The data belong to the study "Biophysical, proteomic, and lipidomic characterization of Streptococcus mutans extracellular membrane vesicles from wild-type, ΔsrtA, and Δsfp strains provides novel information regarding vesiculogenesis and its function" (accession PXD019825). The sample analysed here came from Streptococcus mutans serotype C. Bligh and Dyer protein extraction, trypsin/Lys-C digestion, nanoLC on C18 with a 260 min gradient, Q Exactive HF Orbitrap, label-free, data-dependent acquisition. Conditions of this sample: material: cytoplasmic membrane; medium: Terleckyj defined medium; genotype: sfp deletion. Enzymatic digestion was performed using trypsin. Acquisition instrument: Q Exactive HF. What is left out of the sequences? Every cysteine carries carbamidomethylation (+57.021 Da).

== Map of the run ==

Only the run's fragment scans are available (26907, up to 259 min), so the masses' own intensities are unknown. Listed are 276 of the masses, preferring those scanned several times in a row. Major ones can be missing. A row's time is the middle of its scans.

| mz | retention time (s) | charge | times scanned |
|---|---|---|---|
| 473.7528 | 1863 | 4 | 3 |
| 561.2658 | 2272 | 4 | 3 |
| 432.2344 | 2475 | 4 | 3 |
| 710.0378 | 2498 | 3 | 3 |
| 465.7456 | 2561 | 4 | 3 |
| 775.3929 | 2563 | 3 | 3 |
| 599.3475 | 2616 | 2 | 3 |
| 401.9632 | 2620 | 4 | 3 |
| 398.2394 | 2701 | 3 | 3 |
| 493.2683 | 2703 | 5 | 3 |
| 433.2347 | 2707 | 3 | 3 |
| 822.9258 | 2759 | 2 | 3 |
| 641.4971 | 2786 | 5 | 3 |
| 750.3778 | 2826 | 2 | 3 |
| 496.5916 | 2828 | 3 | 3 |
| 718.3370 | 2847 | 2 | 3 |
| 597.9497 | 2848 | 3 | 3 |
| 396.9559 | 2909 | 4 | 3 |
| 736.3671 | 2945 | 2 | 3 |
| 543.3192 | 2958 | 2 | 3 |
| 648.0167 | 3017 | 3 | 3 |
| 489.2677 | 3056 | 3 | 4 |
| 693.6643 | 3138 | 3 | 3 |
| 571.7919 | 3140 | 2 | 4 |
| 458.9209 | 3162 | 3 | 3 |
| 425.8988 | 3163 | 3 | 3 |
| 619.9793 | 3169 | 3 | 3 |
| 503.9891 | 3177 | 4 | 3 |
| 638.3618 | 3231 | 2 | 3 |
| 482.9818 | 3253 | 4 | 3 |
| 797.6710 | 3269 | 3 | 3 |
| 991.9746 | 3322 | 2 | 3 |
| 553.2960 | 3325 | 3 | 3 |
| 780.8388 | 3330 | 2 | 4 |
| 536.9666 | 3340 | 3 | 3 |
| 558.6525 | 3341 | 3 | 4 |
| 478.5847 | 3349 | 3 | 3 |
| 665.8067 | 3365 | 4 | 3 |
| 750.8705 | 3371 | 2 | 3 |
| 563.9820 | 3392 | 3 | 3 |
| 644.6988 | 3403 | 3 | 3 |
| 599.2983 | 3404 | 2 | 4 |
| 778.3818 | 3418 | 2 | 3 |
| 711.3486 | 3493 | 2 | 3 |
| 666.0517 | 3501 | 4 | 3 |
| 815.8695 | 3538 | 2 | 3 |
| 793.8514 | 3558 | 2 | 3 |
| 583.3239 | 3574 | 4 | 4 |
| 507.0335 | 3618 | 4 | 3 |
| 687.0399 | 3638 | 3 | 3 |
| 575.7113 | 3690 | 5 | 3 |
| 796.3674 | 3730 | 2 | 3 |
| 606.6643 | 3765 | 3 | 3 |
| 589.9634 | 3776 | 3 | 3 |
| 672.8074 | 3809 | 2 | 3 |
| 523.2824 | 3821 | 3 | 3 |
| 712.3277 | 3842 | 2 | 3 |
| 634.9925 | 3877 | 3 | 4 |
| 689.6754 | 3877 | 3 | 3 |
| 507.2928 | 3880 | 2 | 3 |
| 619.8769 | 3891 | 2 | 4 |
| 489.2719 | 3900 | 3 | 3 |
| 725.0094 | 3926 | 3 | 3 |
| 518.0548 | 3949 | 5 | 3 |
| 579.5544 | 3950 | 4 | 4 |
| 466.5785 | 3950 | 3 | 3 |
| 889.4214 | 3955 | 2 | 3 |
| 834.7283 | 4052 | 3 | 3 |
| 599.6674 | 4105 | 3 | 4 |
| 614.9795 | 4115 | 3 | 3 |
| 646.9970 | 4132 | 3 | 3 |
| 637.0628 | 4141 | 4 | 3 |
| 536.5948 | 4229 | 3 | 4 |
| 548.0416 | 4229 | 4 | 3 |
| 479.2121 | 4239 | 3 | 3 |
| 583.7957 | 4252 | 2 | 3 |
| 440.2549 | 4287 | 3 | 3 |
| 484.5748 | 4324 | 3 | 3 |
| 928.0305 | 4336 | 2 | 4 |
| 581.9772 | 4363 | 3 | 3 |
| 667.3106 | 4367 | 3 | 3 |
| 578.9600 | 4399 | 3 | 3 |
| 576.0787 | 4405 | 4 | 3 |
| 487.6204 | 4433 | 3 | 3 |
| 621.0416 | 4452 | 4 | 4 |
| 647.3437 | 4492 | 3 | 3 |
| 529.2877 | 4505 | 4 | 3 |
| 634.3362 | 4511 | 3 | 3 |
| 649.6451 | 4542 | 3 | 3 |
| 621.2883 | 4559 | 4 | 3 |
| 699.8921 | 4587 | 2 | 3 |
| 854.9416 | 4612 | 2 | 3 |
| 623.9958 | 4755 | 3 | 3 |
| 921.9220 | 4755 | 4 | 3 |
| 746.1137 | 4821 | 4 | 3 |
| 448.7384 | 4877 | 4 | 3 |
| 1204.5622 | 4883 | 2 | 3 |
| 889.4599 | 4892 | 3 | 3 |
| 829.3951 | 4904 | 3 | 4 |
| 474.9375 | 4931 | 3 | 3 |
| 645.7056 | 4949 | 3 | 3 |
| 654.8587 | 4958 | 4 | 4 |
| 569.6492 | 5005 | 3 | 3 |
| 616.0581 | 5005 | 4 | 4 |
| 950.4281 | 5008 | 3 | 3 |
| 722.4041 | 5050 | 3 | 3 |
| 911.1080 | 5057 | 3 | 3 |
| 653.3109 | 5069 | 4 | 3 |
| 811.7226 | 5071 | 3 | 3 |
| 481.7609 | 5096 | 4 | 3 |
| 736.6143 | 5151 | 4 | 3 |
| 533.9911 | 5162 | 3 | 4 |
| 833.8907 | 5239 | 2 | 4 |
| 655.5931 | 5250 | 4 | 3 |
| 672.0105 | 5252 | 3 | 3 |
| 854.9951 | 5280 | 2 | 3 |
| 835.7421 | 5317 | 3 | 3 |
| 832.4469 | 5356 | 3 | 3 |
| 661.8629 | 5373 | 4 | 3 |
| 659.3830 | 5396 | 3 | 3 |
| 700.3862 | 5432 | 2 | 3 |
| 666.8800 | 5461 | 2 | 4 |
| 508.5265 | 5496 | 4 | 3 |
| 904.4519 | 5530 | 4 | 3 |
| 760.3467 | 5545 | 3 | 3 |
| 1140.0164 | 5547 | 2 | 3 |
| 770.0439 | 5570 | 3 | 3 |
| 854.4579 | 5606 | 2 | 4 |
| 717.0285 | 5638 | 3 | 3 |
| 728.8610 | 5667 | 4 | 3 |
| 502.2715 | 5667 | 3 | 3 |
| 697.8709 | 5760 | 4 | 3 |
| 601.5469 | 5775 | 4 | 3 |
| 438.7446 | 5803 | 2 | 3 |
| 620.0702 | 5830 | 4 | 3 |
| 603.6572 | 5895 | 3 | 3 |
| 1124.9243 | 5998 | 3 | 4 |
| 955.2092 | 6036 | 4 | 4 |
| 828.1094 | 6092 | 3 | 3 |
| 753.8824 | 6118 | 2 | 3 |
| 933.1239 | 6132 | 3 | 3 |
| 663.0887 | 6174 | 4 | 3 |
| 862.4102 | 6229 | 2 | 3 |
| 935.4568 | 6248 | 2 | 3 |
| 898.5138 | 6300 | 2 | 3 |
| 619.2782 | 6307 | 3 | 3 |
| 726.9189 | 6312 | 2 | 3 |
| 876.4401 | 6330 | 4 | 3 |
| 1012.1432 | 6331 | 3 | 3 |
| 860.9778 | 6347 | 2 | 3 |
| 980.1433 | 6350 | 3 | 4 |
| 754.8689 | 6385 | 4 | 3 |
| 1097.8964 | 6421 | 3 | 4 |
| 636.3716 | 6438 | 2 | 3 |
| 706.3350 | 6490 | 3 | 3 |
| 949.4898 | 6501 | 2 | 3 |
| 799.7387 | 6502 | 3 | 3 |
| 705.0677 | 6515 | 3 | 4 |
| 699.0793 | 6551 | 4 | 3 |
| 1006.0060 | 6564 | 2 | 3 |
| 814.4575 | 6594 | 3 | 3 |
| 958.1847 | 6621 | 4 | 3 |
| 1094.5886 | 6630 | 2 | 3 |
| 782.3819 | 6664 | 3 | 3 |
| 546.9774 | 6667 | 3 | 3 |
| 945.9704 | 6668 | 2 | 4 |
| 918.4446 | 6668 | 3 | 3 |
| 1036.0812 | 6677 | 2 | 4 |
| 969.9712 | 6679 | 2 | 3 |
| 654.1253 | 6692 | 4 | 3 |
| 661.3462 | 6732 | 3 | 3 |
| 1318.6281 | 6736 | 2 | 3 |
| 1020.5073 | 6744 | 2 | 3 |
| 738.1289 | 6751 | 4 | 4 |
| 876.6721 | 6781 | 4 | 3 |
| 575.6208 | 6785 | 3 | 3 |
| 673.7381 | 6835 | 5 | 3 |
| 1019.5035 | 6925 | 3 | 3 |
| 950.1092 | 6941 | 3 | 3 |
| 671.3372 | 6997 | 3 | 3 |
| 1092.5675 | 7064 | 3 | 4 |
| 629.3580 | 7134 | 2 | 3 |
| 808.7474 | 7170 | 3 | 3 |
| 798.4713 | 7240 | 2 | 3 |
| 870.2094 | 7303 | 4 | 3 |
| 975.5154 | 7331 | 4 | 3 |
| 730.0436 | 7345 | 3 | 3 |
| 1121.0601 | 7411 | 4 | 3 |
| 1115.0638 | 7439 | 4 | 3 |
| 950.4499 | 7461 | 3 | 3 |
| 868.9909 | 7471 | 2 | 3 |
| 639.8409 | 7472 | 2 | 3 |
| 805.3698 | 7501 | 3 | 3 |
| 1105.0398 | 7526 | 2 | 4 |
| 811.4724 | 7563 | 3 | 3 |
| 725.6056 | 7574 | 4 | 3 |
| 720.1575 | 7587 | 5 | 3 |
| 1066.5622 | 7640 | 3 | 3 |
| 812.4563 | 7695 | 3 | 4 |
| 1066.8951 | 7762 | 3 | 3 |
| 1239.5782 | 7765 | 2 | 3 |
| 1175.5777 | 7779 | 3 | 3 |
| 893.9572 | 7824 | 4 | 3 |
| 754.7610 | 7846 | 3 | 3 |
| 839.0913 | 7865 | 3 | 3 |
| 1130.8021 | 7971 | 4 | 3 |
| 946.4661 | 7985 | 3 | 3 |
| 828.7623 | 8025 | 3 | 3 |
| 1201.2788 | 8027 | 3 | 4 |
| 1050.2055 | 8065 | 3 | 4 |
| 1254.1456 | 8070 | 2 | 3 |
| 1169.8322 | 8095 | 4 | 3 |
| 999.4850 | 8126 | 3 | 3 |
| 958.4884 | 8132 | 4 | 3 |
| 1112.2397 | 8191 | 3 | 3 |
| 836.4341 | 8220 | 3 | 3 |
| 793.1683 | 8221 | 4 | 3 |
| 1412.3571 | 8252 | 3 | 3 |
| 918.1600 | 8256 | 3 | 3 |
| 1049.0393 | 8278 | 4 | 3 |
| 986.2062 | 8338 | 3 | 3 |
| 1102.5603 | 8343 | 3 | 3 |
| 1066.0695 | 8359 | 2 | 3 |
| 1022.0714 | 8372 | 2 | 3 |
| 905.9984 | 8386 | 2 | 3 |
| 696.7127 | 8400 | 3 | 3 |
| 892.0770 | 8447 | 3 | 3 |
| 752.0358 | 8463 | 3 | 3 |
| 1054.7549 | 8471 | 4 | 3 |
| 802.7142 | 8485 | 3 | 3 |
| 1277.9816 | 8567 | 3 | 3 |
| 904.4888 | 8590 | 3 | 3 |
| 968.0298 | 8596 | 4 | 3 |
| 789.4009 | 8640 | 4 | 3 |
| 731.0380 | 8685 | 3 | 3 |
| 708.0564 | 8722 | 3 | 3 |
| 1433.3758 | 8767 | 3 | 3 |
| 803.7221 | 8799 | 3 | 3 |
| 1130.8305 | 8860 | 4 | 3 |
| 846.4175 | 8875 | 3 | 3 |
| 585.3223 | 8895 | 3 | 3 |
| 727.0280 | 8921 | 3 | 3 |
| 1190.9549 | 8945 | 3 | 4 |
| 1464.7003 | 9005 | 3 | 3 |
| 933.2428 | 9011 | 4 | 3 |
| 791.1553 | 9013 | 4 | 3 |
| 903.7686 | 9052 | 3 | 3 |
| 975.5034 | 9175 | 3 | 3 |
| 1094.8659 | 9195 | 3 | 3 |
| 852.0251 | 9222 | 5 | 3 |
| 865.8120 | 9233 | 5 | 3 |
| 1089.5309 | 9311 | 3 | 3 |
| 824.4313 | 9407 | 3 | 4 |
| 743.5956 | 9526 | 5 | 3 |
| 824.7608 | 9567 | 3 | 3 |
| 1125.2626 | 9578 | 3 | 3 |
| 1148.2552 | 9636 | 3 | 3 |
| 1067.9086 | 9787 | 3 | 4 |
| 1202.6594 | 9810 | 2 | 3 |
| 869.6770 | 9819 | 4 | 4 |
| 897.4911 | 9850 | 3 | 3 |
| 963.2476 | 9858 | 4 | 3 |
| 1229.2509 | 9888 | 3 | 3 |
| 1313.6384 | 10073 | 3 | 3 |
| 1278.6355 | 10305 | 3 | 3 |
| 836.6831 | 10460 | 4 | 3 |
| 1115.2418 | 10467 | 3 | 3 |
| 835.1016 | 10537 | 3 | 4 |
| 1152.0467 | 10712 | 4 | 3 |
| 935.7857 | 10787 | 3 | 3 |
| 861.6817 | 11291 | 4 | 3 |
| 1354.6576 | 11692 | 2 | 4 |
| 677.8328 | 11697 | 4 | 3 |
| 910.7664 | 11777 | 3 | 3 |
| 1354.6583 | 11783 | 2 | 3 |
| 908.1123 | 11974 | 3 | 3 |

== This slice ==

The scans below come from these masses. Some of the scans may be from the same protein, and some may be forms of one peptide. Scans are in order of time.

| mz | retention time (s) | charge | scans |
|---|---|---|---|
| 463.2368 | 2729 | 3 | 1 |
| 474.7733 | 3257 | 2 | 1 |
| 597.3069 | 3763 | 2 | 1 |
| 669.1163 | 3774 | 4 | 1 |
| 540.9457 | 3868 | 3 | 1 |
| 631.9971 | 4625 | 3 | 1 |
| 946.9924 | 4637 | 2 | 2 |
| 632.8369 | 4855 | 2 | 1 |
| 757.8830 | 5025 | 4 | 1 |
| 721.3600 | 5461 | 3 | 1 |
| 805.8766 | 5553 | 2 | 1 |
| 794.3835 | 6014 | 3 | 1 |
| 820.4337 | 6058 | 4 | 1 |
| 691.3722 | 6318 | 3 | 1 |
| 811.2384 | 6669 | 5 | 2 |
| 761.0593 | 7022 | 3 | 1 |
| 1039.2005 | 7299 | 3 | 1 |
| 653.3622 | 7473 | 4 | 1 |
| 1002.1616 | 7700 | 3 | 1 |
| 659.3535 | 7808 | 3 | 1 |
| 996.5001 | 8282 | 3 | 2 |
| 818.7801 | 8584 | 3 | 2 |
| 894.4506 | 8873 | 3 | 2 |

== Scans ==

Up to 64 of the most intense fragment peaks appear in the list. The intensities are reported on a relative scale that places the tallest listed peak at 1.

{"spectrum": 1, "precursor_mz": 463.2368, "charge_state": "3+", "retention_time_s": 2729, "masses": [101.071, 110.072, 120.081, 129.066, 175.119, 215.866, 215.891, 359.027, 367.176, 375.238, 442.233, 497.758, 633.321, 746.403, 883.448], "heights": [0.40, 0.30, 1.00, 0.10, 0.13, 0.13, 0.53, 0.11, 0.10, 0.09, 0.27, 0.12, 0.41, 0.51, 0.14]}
Assignments:
120.081 imm. F
746.403 y6
633.321 y5
101.071 a2
110.072 imm. H
442.233 y7++
883.448 y7
175.119 y1
497.758 y8-NH3++
129.066 b2
375.238 y3
Proposed sequence: GAFTQHIEESLR 99%
From: ABC transporter ATP-binding protein (IGS65_002855, A0AAX1K3S8)

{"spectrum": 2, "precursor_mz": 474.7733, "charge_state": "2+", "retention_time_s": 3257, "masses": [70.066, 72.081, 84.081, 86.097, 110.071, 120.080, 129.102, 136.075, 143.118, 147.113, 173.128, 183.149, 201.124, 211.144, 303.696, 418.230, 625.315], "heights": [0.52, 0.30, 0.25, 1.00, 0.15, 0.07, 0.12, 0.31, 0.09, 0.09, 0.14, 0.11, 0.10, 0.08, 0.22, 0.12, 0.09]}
Assignments:
86.097 imm. L/I
70.066 imm. P
136.075 imm. Y
84.081 imm. K-NH3
173.128 internal LS-CO
418.230 y7++
129.102 y1-H2O
183.149 a2
201.124 internal LS
625.315 y5
147.113 y1
211.144 b2
Proposed sequence: LPLSYLDK 98%
From: ABC transporter ATP-binding protein (IGS65_002855, A0AAX1K3S8)

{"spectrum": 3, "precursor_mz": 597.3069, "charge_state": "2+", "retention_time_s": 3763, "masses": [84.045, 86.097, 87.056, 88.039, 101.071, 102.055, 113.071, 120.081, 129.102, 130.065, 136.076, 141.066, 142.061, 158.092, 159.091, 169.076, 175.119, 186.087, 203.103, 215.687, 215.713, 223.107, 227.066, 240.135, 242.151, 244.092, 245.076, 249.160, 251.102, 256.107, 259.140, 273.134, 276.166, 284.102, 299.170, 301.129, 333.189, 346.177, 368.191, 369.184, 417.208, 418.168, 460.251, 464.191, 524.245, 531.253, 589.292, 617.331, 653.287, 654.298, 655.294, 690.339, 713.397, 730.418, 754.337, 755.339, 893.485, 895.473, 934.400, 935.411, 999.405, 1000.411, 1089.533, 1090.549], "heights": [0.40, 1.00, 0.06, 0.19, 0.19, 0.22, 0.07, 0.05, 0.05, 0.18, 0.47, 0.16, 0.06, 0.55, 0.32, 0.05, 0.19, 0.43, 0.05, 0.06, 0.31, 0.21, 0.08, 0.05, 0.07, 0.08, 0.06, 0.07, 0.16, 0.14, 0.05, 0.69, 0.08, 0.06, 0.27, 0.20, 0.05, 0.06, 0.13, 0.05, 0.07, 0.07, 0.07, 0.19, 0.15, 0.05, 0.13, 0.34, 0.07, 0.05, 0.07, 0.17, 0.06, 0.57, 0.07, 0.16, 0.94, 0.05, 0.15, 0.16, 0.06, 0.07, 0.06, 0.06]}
Assignments:
86.097 imm. L/I
893.485 y8
273.134 a2
730.418 y7
158.092 y1-NH3
136.076 imm. Y
617.331 y6
159.091 imm. W
301.129 b2
464.191 b3
175.119 y1
284.102 b2-NH3
713.397 y7-NH3
87.056 a1
Proposed sequence: NWYLNTGGIR 90%
From: Siderophore ABC transporter substrate-binding protein (IGS65_003235, A0AAX1K482)
Another precursor seems to contribute: NAISYLQDETETM[Oxidation]TR (3+, m/z 596.61): b2 186.087, y2 276.166, b3 299.170, y4 524.245, y5 653.287, y6 754.337

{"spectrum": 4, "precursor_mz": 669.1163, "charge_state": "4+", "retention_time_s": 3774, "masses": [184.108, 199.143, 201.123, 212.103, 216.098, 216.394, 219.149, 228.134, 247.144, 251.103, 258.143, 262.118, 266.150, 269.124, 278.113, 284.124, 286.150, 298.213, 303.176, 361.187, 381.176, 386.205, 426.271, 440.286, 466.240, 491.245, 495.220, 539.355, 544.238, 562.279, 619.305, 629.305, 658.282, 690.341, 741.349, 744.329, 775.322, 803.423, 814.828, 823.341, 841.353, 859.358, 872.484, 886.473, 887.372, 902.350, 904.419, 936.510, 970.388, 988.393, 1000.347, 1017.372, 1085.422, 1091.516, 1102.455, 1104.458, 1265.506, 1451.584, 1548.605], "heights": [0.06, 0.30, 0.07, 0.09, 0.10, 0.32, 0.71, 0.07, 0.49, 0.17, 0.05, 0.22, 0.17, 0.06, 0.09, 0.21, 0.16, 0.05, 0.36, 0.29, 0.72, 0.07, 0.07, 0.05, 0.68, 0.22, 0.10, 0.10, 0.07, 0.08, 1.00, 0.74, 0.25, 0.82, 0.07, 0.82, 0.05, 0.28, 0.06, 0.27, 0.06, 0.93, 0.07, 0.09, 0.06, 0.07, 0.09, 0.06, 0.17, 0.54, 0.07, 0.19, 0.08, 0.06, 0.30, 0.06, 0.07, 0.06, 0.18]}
Assignments:
619.305 y6
690.341 y7
199.143 b2
803.423 y8
491.245 y4
262.118 internal GGF
216.098 internal GAS
539.355 b5
886.473 b16++
562.279 y5
426.271 b4
386.205 y3-H2O
298.213 b3
440.286 internal VVQL
258.143 y2-H2O
Proposed sequence: VVVQLKEEKEQTVGGFVLAGASQEK 90%
From: Co-chaperonin GroES (groES, A0AAX1K352)
Another precursor seems to contribute: VFNPPADYNEDDYYQR (3+, m/z 669.29): b2 247.144, y2 303.176, b3 361.187, y3 466.240, y4 629.305, y5 744.329, y6 859.358, b8 904.419, y7 988.393, y9 1265.506

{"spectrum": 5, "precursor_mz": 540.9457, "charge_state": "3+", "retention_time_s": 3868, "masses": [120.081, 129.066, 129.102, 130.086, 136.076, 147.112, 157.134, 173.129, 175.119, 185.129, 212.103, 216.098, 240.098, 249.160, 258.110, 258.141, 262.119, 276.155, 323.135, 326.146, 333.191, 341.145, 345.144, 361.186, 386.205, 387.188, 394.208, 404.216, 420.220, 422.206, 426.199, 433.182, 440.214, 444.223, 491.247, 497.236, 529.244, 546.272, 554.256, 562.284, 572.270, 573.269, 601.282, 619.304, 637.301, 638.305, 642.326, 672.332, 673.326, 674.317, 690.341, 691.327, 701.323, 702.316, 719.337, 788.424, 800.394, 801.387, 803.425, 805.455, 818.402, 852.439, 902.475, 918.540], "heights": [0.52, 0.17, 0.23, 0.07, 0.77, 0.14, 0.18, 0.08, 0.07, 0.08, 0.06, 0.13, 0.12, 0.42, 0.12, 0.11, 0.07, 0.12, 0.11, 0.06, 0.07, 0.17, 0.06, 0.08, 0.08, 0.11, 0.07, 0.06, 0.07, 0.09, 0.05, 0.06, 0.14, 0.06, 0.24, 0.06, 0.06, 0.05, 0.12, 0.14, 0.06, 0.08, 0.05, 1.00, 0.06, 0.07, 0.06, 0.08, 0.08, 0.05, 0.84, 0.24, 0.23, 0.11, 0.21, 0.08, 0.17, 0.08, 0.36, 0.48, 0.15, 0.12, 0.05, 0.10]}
Compared with scan 4, the neutral mass is about 1052.62 Da lighter. Recurring here: that scan's y4, y5, y6, y7 and y8.
Assignments:
619.304 y6
690.341 y7
120.081 imm. F
803.425 y8
491.247 y4
701.323 b7-H2O
129.102 y1-H2O
719.337 b7
157.134 internal LA-CO
800.394 b8-H2O
129.066 internal AG
341.145 b3-H2O
818.402 b8
562.284 y5
440.214 b4-H2O
147.112 y1
216.098 internal SQ
240.098 b2-H2O
554.256 b6-H2O
276.155 y2
258.110 b2
702.316 b7-NH3
258.141 y2-H2O
387.188 y3-NH3
361.186 internal VGGF
672.332 y7-H2O
386.205 y3-H2O
801.387 b8-NH3
673.326 y7-NH3
185.129 internal LA
262.119 internal GGF
130.086 y1-NH3
404.216 y3
572.270 b6
497.236 b5-H2O
Proposed sequence: EQTVGGFVLAGASQEK 99%
From: Co-chaperonin GroES (groES, A0AAX1K352)

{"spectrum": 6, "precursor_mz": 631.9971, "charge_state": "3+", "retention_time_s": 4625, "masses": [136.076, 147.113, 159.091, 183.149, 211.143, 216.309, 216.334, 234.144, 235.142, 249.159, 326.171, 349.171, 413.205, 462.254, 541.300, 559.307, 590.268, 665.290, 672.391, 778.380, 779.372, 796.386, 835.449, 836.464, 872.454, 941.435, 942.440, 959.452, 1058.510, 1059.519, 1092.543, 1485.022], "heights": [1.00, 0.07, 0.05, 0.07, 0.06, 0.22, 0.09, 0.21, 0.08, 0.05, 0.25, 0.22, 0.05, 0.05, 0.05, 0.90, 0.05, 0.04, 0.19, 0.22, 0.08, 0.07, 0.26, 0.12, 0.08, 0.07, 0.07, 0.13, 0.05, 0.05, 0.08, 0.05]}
Assignments:
136.076 imm. Y
559.307 y5
835.449 y7
326.171 internal PID
778.380 b8-H2O
349.171 y3
234.144 y2
672.391 y6
959.452 b9
779.372 b8-NH3
942.440 b9-NH3
183.149 a2
147.113 y1
796.386 b8
941.435 b9-H2O
211.143 b2
1059.519 b10 13C
1058.510 b10
541.300 y5-H2O
462.254 y4
Proposed sequence: LPGNQQGTYVYLPIDSK picked at isotope +1 99%
From: DNA recombination protein RmuC (rmuC, A0AAX1K0M4)

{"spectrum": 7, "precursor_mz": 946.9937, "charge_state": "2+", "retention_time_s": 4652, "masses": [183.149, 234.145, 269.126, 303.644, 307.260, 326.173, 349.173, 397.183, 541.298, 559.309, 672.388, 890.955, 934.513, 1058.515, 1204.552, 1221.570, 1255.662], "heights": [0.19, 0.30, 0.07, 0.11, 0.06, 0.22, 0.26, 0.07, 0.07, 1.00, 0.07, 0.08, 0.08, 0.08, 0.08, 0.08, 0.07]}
Assignments:
559.309 y5
234.145 y2
349.173 y3
326.173 internal PID
183.149 a2
1221.570 b11
1058.515 b10
934.513 y8
1204.552 b11-NH3
397.183 internal PGNQ
1255.662 y11
269.126 internal PGN
672.388 y6
541.298 y5-H2O
Proposed sequence: LPGNQQGTYVYLPIDSK 90%
From: DNA recombination protein RmuC (rmuC, A0AAX1K0M4)

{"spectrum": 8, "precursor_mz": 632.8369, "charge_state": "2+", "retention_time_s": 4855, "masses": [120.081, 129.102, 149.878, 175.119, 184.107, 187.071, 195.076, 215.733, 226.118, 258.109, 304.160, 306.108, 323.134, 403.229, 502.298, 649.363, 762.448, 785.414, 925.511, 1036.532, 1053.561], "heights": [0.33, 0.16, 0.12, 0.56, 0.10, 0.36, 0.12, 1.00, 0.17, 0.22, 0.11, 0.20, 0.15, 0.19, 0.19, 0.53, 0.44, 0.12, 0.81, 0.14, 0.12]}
Assignments:
925.511 y7
175.119 y1
649.363 y5
762.448 y6
120.081 imm. F
403.229 y3
502.298 y4
226.118 internal PQ
323.134 b3-NH3
1036.532 y8-NH3
195.076 b2-NH3
1053.561 y8
184.107 a2
Proposed sequence: NPQYLFVLDR 99%
From: Siderophore ABC transporter substrate-binding protein (IGS65_003235, A0AAX1K482)

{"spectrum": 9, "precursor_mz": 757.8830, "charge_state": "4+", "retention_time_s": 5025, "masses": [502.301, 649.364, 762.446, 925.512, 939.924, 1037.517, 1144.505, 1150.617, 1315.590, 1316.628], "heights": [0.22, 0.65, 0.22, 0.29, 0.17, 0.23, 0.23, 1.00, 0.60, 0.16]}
Compared with scan 8, the neutral mass is about 1763.84 Da heavier. Shared peaks include scan 8's y4, y5, y6 and y7.
Assignments:
1150.617 y9
649.364 y5
925.512 y7
1144.505 b11
762.446 y6
502.301 y4
Proposed sequence: VSTHGSPVSYEYISEKNPQYLFVLDR 60%
From: Siderophore ABC transporter substrate-binding protein (IGS65_003235, A0AAX1K482), if the peptide is right

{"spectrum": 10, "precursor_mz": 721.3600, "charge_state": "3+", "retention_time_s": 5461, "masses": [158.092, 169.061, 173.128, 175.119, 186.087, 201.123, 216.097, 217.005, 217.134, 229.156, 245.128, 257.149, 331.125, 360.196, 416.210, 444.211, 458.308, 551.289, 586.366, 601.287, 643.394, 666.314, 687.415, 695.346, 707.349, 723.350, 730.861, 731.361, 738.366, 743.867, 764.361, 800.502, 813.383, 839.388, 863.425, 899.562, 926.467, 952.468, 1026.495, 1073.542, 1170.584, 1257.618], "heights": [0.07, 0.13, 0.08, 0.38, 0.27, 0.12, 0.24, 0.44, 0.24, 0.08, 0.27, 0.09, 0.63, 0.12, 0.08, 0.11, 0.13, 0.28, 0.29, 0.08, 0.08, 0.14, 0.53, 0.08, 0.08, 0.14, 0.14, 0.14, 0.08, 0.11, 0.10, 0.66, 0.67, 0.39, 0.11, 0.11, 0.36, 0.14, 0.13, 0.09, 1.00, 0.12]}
Assignments: -
Proposed sequence: unidentified

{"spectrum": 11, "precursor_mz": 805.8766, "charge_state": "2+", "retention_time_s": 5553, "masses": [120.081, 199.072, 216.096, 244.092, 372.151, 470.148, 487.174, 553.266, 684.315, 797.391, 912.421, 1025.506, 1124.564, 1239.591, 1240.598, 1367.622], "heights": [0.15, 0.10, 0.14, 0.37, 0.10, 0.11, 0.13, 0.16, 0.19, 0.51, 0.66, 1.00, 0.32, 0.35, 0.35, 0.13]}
Assignments:
1025.506 y8
912.421 y7
797.391 y6
244.092 b2
1240.598 y10 13C
1239.591 y10
1124.564 y9
684.315 y5
553.266 y4
216.096 a2
487.174 b4
470.148 b4-NH3
372.151 b3
Proposed sequence: NEQDVLDLMNYTR 99%
From: 3-dehydroquinate dehydratase (aroD, Q8DUW4)

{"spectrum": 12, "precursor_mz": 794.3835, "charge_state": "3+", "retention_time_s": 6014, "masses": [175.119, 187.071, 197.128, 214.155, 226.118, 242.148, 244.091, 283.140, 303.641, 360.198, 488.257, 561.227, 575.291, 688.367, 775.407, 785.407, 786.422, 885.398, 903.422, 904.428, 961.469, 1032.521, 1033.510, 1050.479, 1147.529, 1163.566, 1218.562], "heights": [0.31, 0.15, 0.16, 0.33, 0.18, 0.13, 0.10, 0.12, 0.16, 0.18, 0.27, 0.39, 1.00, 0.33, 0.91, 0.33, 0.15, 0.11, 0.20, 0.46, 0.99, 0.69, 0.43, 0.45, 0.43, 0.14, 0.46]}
Assignments:
575.291 y5
961.469 y9
775.407 y7
1032.521 y10
1218.562 y12
1050.479 b9
1147.529 y11
561.227 internal PQGYD
214.155 a2
688.367 y6
175.119 y1
488.257 y4
903.422 b8
226.118 internal PQ
360.198 y3
187.071 internal AD
1163.566 b10
242.148 b2
283.140 internal PQG
885.398 b8-H2O
244.091 internal DAG
Proposed sequence: QLPQGYDTFLADAGESLSQGQR 99%
From: ABC transporter ATP-binding protein (IGS65_002855, A0AAX1K3S8)

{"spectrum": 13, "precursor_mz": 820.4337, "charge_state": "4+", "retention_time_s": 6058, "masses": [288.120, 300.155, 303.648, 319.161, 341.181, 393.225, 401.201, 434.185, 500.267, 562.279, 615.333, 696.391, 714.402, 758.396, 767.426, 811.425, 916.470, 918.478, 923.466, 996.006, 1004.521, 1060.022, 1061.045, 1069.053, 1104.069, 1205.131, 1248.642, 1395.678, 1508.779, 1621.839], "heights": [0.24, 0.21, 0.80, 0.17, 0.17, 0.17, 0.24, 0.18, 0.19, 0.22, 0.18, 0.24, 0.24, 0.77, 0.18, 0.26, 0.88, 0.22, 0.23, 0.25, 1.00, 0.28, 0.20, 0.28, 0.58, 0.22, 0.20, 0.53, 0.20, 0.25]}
Assignments:
1004.521 y19++
916.470 y9
758.396 y7
1104.069 y21++
1395.678 y13
1060.022 y20-NH3++
811.425 y15++
996.006 y19-NH3++
1621.839 y15
288.120 internal TGE
696.391 b7-H2O
714.402 b7
401.201 internal LTGE
562.279 y5
300.155 internal GEL
1248.642 y12-H2O
1508.779 y14
434.185 y4
615.333 b6
767.426 b8-H2O
319.161 y3
Proposed sequence: TLTGELVASSLAQGDTILIENHVGTPVKDDGK 90%
From: Co-chaperonin GroES (groES, A0AAX1K352)

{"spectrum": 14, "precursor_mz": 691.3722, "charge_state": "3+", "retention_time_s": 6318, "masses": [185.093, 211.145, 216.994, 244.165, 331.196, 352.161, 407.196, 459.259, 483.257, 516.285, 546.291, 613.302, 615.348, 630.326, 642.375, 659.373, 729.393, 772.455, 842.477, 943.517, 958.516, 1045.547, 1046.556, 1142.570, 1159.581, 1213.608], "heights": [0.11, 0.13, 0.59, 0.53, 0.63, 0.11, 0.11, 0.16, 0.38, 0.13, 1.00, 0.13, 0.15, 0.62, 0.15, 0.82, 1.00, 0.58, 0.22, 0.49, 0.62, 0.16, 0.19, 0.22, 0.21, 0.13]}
Assignments:
546.291 y5
729.393 b7
659.373 y6
331.196 y3
958.516 y9
630.326 b6
772.455 y7
244.165 y2
483.257 b5
842.477 b8
1142.570 y11-NH3
1159.581 y11
1046.556 y10 13C
1045.547 y10
459.259 y4
615.348 internal PSALFV
613.302 b6-NH3
516.285 internal PSALF
1213.608 y12-NH3
185.093 internal PS
352.161 b4-H2O
Proposed sequence: NPSALFVIANSGELLSQSPK 99%
From: Siderophore ABC transporter substrate-binding protein (IGS65_003235, A0AAX1K482)

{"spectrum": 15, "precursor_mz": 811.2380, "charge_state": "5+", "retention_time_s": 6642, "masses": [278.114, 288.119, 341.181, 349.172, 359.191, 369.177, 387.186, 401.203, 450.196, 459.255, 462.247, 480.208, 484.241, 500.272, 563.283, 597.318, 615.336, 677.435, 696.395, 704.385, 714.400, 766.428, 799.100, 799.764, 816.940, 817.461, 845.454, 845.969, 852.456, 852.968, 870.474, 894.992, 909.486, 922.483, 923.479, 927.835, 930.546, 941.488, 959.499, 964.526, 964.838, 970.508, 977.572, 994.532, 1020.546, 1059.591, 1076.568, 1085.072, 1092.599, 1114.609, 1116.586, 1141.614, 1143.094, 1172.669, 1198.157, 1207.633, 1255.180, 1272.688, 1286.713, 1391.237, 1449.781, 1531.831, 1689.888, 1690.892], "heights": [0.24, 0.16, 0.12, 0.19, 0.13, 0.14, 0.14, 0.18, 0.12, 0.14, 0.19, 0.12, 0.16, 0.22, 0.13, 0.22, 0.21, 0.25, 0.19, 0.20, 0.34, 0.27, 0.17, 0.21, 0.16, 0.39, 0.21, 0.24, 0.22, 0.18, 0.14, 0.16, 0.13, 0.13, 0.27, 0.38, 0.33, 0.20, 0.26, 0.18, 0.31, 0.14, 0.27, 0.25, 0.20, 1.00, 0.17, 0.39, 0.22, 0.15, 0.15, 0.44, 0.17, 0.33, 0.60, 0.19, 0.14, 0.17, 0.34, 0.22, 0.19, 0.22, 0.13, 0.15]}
Relative to scan 13, the neutral mass is about 773.45 Da heavier. Recurring here: scan 13's b6 and b7. Shifted by that mass, divided by the ion's charge: that scan's y3 to 1092.599 (y9 here), y4 to 1207.633 (y10 here), y7 to 1531.831 (y13 here), y9 to 1689.888 (y15 here), y15++ to 1198.157 (y21++ here).
Assignments:
1198.157 y21++
1141.614 y20++
1085.072 y19++
927.835 y25+++
714.400 b7
766.428 y13++
977.572 y8
959.499 b10
677.435 y5
1391.237 y25++
597.318 b6-H2O
1092.599 y9
1531.831 y13
615.336 b6
845.454 y15++
941.488 b10-H2O
1020.546 y18++
696.395 b7-H2O
1207.633 y10
401.203 internal LTGE
799.100 y21+++
1076.568 y19-NH3++
894.992 y16++
484.241 b5-H2O
288.119 internal TGE
816.940 y14++
1690.892 y15 13C
870.474 y23+++
387.186 internal GDTI
970.508 y26+++
359.191 internal ASSL
1689.888 y15
Proposed sequence: TLTGELVASSLAQGDTILIENHVGTPVKDDGKDYLIIR 90%
From: Co-chaperonin GroES (groES, A0AAX1K352)

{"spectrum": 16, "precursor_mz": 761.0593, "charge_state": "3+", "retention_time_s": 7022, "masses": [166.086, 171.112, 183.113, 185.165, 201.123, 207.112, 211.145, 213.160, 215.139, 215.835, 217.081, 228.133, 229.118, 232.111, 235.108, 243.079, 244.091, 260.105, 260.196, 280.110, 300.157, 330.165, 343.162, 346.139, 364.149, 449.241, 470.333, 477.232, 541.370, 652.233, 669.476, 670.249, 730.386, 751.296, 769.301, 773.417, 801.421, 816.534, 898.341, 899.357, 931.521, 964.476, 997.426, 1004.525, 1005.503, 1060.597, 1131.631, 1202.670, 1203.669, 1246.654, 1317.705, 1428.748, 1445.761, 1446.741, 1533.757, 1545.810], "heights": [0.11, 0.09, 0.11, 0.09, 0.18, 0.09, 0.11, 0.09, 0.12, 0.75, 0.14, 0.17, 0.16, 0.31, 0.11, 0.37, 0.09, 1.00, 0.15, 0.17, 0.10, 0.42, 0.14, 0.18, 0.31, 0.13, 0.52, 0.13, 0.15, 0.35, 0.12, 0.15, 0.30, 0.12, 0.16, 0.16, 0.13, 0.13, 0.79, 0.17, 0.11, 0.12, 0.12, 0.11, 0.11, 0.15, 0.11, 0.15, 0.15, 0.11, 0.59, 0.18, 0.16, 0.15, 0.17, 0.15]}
Assignments:
260.105 b2
1317.705 y12
470.333 y4
330.165 internal SEI
364.149 internal FSE
232.111 a2
1428.748 y13-NH3
346.139 internal FSE-H2O
1445.761 y13
260.196 y2
1203.669 y11 13C
541.370 y5
1202.670 y11
1060.597 y9
343.162 internal VQD
477.232 internal FSEI
816.534 y7
1131.631 y10
Proposed sequence: VCFSEIVQDAAEDFKAPIIK picked at isotope +1 95%
From: histidine kinase (SMU_928, Q8DUJ9)

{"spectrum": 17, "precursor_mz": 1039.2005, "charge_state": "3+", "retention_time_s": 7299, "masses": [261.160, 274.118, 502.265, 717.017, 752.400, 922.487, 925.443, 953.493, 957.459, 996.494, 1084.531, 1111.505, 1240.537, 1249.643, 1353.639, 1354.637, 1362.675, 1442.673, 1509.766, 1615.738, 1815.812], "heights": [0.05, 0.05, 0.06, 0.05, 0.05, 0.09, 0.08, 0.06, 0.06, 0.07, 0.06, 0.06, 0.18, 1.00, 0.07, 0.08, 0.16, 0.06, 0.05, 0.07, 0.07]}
Assignments:
1249.643 y11
1362.675 b12
922.487 y8
502.265 b4-NH3
1509.766 y13
261.160 internal FL
752.400 y6
Proposed sequence: KYLNPPETTNFGIMFLPTEGLYSEVVR 60%
From: DNA recombination protein RmuC (rmuC, A0AAX1K0M4), if the peptide is right

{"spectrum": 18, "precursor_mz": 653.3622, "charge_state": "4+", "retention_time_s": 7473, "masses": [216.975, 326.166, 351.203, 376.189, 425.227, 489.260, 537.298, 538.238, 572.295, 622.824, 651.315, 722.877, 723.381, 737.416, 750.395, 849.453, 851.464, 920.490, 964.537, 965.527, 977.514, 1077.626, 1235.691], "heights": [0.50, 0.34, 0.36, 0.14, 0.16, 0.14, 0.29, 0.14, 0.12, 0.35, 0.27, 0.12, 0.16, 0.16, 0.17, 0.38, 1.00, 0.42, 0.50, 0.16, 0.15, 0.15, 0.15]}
Assignments:
851.464 y8
964.537 y9
920.490 b8
849.453 b7
351.203 y3
622.824 b12-H2O++
326.166 b5++
537.298 y5
651.315 b5
750.395 b6
425.227 b7++
723.381 b14-NH3++
737.416 y7
1077.626 y10
977.514 b9
1235.691 y12
538.238 b4
489.260 b9++
572.295 b11-H2O++
722.877 b14-H2O++
Proposed sequence: RDEHIVVAGPSTLSALLNSLSVGFK 99%
From: DNA recombination protein RmuC (rmuC, A0AAX1K0M4)

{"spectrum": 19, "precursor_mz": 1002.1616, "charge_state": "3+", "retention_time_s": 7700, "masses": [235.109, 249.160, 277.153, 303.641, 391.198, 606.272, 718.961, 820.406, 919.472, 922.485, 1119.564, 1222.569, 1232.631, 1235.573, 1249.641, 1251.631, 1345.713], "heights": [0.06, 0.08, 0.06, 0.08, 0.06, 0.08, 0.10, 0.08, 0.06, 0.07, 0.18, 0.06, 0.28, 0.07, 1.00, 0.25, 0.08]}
Assignments:
1249.641 y11
1232.631 y11-NH3
249.160 a2
820.406 y14-NH3++
1345.713 y12-NH3
1235.573 b11
922.485 y8
277.153 b2
391.198 b3
Proposed sequence: YLNPPETTN[Deamidated]FGIM[Oxidation]FLPTEGLYSEVVR 30%; alternatively YLNPPETTNFGIM[Oxidation]FLPTEGLYSEVVR picked at isotope +1 25%
The 1 Da shift has two readings: isotope or deamidation.
From: DNA recombination protein RmuC (rmuC, A0AAX1K0M4), if the peptide is right

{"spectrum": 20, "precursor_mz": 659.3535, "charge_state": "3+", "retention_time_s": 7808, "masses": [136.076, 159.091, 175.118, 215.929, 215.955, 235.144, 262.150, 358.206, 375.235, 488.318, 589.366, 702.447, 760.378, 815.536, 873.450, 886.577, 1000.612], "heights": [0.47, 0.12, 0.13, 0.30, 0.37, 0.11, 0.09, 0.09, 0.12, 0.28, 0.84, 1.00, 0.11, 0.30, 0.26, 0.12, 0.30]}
Assignments:
702.447 y6
589.366 y5
136.076 imm. Y
815.536 y7
1000.612 y9
488.318 y4
175.118 y1
375.235 y3
886.577 y8
235.144 a2
358.206 y3-NH3
262.150 y2
Proposed sequence: YVQNNDEINAILTILSR 99%
From: histidine kinase (SMU_928, Q8DUJ9)

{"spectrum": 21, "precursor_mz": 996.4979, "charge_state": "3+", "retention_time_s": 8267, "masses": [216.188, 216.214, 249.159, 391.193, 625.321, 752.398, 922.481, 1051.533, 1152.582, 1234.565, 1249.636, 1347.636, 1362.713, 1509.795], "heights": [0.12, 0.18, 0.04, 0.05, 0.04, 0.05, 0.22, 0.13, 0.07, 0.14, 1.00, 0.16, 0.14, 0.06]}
Assignments:
1249.636 y11
922.481 y8
1347.636 b12
1362.713 y12
1234.565 b11
1051.533 y9
1152.582 y10
1509.795 y13
752.398 y6
391.193 b3
625.321 y11++
249.159 a2
Proposed sequence: YLNPPETTNFGIMFLPTEGLYSEVVR 90%
From: DNA recombination protein RmuC (rmuC, A0AAX1K0M4)

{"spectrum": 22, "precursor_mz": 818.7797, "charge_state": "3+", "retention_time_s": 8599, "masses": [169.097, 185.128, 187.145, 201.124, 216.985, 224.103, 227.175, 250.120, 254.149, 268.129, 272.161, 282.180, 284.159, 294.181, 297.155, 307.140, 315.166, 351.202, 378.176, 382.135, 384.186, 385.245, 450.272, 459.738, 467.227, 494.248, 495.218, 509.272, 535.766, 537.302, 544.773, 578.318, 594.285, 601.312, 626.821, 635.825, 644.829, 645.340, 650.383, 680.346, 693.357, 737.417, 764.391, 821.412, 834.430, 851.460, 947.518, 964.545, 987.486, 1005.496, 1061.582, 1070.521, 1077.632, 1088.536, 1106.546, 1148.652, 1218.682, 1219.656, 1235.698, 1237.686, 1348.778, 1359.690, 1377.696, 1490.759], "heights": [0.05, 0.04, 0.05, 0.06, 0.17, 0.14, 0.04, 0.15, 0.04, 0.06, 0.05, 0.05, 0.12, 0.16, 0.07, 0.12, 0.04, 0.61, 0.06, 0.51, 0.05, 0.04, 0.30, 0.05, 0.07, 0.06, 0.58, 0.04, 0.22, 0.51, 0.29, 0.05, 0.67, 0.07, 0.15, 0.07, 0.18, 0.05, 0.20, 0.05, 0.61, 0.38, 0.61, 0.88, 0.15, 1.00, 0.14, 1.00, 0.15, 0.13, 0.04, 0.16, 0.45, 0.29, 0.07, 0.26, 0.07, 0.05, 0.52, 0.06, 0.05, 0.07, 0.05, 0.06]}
Relative to scan 18, this peptide measures about 156.10 Da lighter. The peaks in common include scan 18's y3, y5, y7, y8, y9, y10 and y12. Shifted by that mass: scan 18's b4 to 382.135 (b3 here), b5 to 495.218 (b4 here), b6 to 594.285 (b5 here), b7 to 693.357 (b6 here), b8 to 764.391 (b7 here).
Assignments:
964.545 y9
851.460 y8
821.412 b8
594.285 b5
764.391 b7
351.202 y3
693.357 b6
495.218 b4
1235.698 y12
537.302 y5
382.135 b3
1077.632 y10
737.417 y7
450.272 y4
544.773 b11-H2O++
1088.536 b11-H2O
650.383 y6
644.829 b13-H2O++
294.181 y2
834.430 y8-NH3
987.486 b10-H2O
947.518 y9-NH3
1005.496 b10
1359.690 b14-H2O
297.155 internal LNS-H2O
601.312 b12-H2O++
467.227 a4
1106.546 b11
494.248 b10-H2O++
201.124 internal LS
459.738 b9++
1377.696 b14
680.346 b14-H2O++
1348.778 y13
272.161 internal LSA
227.175 internal LL
315.166 internal LNS
385.245 internal LSAL
185.128 internal AL
254.149 internal LSA-H2O
Proposed sequence: DEHIVVAGPSTLSALLNSLSVGFK 99%
From: DNA recombination protein RmuC (rmuC, A0AAX1K0M4)

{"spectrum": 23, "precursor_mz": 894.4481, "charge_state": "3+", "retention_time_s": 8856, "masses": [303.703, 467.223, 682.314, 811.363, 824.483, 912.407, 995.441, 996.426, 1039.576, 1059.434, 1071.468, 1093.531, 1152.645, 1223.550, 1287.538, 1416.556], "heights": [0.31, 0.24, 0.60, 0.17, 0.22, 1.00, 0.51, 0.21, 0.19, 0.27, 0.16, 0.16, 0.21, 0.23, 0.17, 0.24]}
Assignments:
912.407 y7
682.314 y5
995.441 y8-CH4SO
1059.434 y8
467.223 y3
1223.550 y10-CH4SO
824.483 b8
1152.645 b11
1039.576 b10
811.363 y6
1287.538 y10
Proposed sequence: GILGELQLSQIIEDIM[Oxidation]TESQYER 90%
From: DNA recombination protein RmuC (rmuC, A0AAX1K0M4)

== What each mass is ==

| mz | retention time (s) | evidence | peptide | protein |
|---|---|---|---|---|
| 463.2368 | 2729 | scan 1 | GAFTQHIEESLR | ABC transporter ATP-binding protein (A0AAX1K3S8) |
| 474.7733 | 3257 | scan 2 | LPLSYLDK | ABC transporter ATP-binding protein (A0AAX1K3S8) |
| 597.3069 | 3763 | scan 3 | NWYLNTGGIR | Siderophore ABC transporter substrate-binding protein (A0AAX1K482) |
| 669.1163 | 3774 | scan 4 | VVVQLKEEKEQTVGGFVLAGASQEK | groES |
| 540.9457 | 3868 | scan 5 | EQTVGGFVLAGASQEK | groES |
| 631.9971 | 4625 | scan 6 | LPGNQQGTYVYLPIDSK picked at isotope +1 | rmuC |
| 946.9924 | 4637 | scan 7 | LPGNQQGTYVYLPIDSK | rmuC |
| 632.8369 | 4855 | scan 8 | NPQYLFVLDR | Siderophore ABC transporter substrate-binding protein (A0AAX1K482) |
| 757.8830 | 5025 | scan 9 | VSTHGSPVSYEYISEKNPQYLFVLDR (uncertain) | Siderophore ABC transporter substrate-binding protein (A0AAX1K482), if the peptide is right |
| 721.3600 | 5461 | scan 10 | unlabelled | - |
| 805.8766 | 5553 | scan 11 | NEQDVLDLMNYTR | aroD |
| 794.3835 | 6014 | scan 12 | QLPQGYDTFLADAGESLSQGQR | ABC transporter ATP-binding protein (A0AAX1K3S8) |
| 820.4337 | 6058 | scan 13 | TLTGELVASSLAQGDTILIENHVGTPVKDDGK | groES |
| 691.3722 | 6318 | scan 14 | NPSALFVIANSGELLSQSPK | Siderophore ABC transporter substrate-binding protein (A0AAX1K482) |
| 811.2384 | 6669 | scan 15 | TLTGELVASSLAQGDTILIENHVGTPVKDDGKDYLIIR | groES |
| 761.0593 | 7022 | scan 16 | VCFSEIVQDAAEDFKAPIIK picked at isotope +1 | histidine kinase (Q8DUJ9) |
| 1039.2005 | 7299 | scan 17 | KYLNPPETTNFGIMFLPTEGLYSEVVR (uncertain) | rmuC, if the peptide is right |
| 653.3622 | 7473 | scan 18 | RDEHIVVAGPSTLSALLNSLSVGFK | rmuC |
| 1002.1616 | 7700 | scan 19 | YLNPPETTN[Deamidated]FGIM[Oxidation]FLPTEGLYSEVVR (only a guess) | rmuC, if the peptide is right |
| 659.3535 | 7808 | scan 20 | YVQNNDEINAILTILSR | histidine kinase (Q8DUJ9) |
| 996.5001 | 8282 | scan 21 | YLNPPETTNFGIMFLPTEGLYSEVVR | rmuC |
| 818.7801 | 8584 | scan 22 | DEHIVVAGPSTLSALLNSLSVGFK | rmuC |
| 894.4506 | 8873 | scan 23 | GILGELQLSQIIEDIM[Oxidation]TESQYER | rmuC |

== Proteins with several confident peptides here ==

- Scans 1, 2 and 12: 3 peptides of ABC transporter ATP-binding protein (IGS65_002855, A0AAX1K3S8). These scans cover residues 108-115, 198-209 and 462-483 of its 581 residues.
- Scans 3, 8 and 14: 3 peptides of Siderophore ABC transporter substrate-binding protein (IGS65_003235, A0AAX1K482). These scans cover residues 211-230, 267-276 and 313-322 of its 338 residues. Scan 9 may belong here too.
- Scans 4, 5, 13 and 15: 4 peptides of Co-chaperonin GroES (groES, A0AAX1K352). These scans cover residues 9-33 and 48-85 of its 95 residues.
- Scans 6, 7, 18, 21, 22 and 23: 5 peptides of DNA recombination protein RmuC (rmuC, A0AAX1K0M4). These scans cover residues 180-202, 220-236, 279-304 and 314-338 of its 424 residues. Scans 17 and 19 may belong here too.
- Scans 16 and 20: 2 peptides of histidine kinase (SMU_928, Q8DUJ9). These scans cover residues 35-51 and 267-286 of its 412 residues.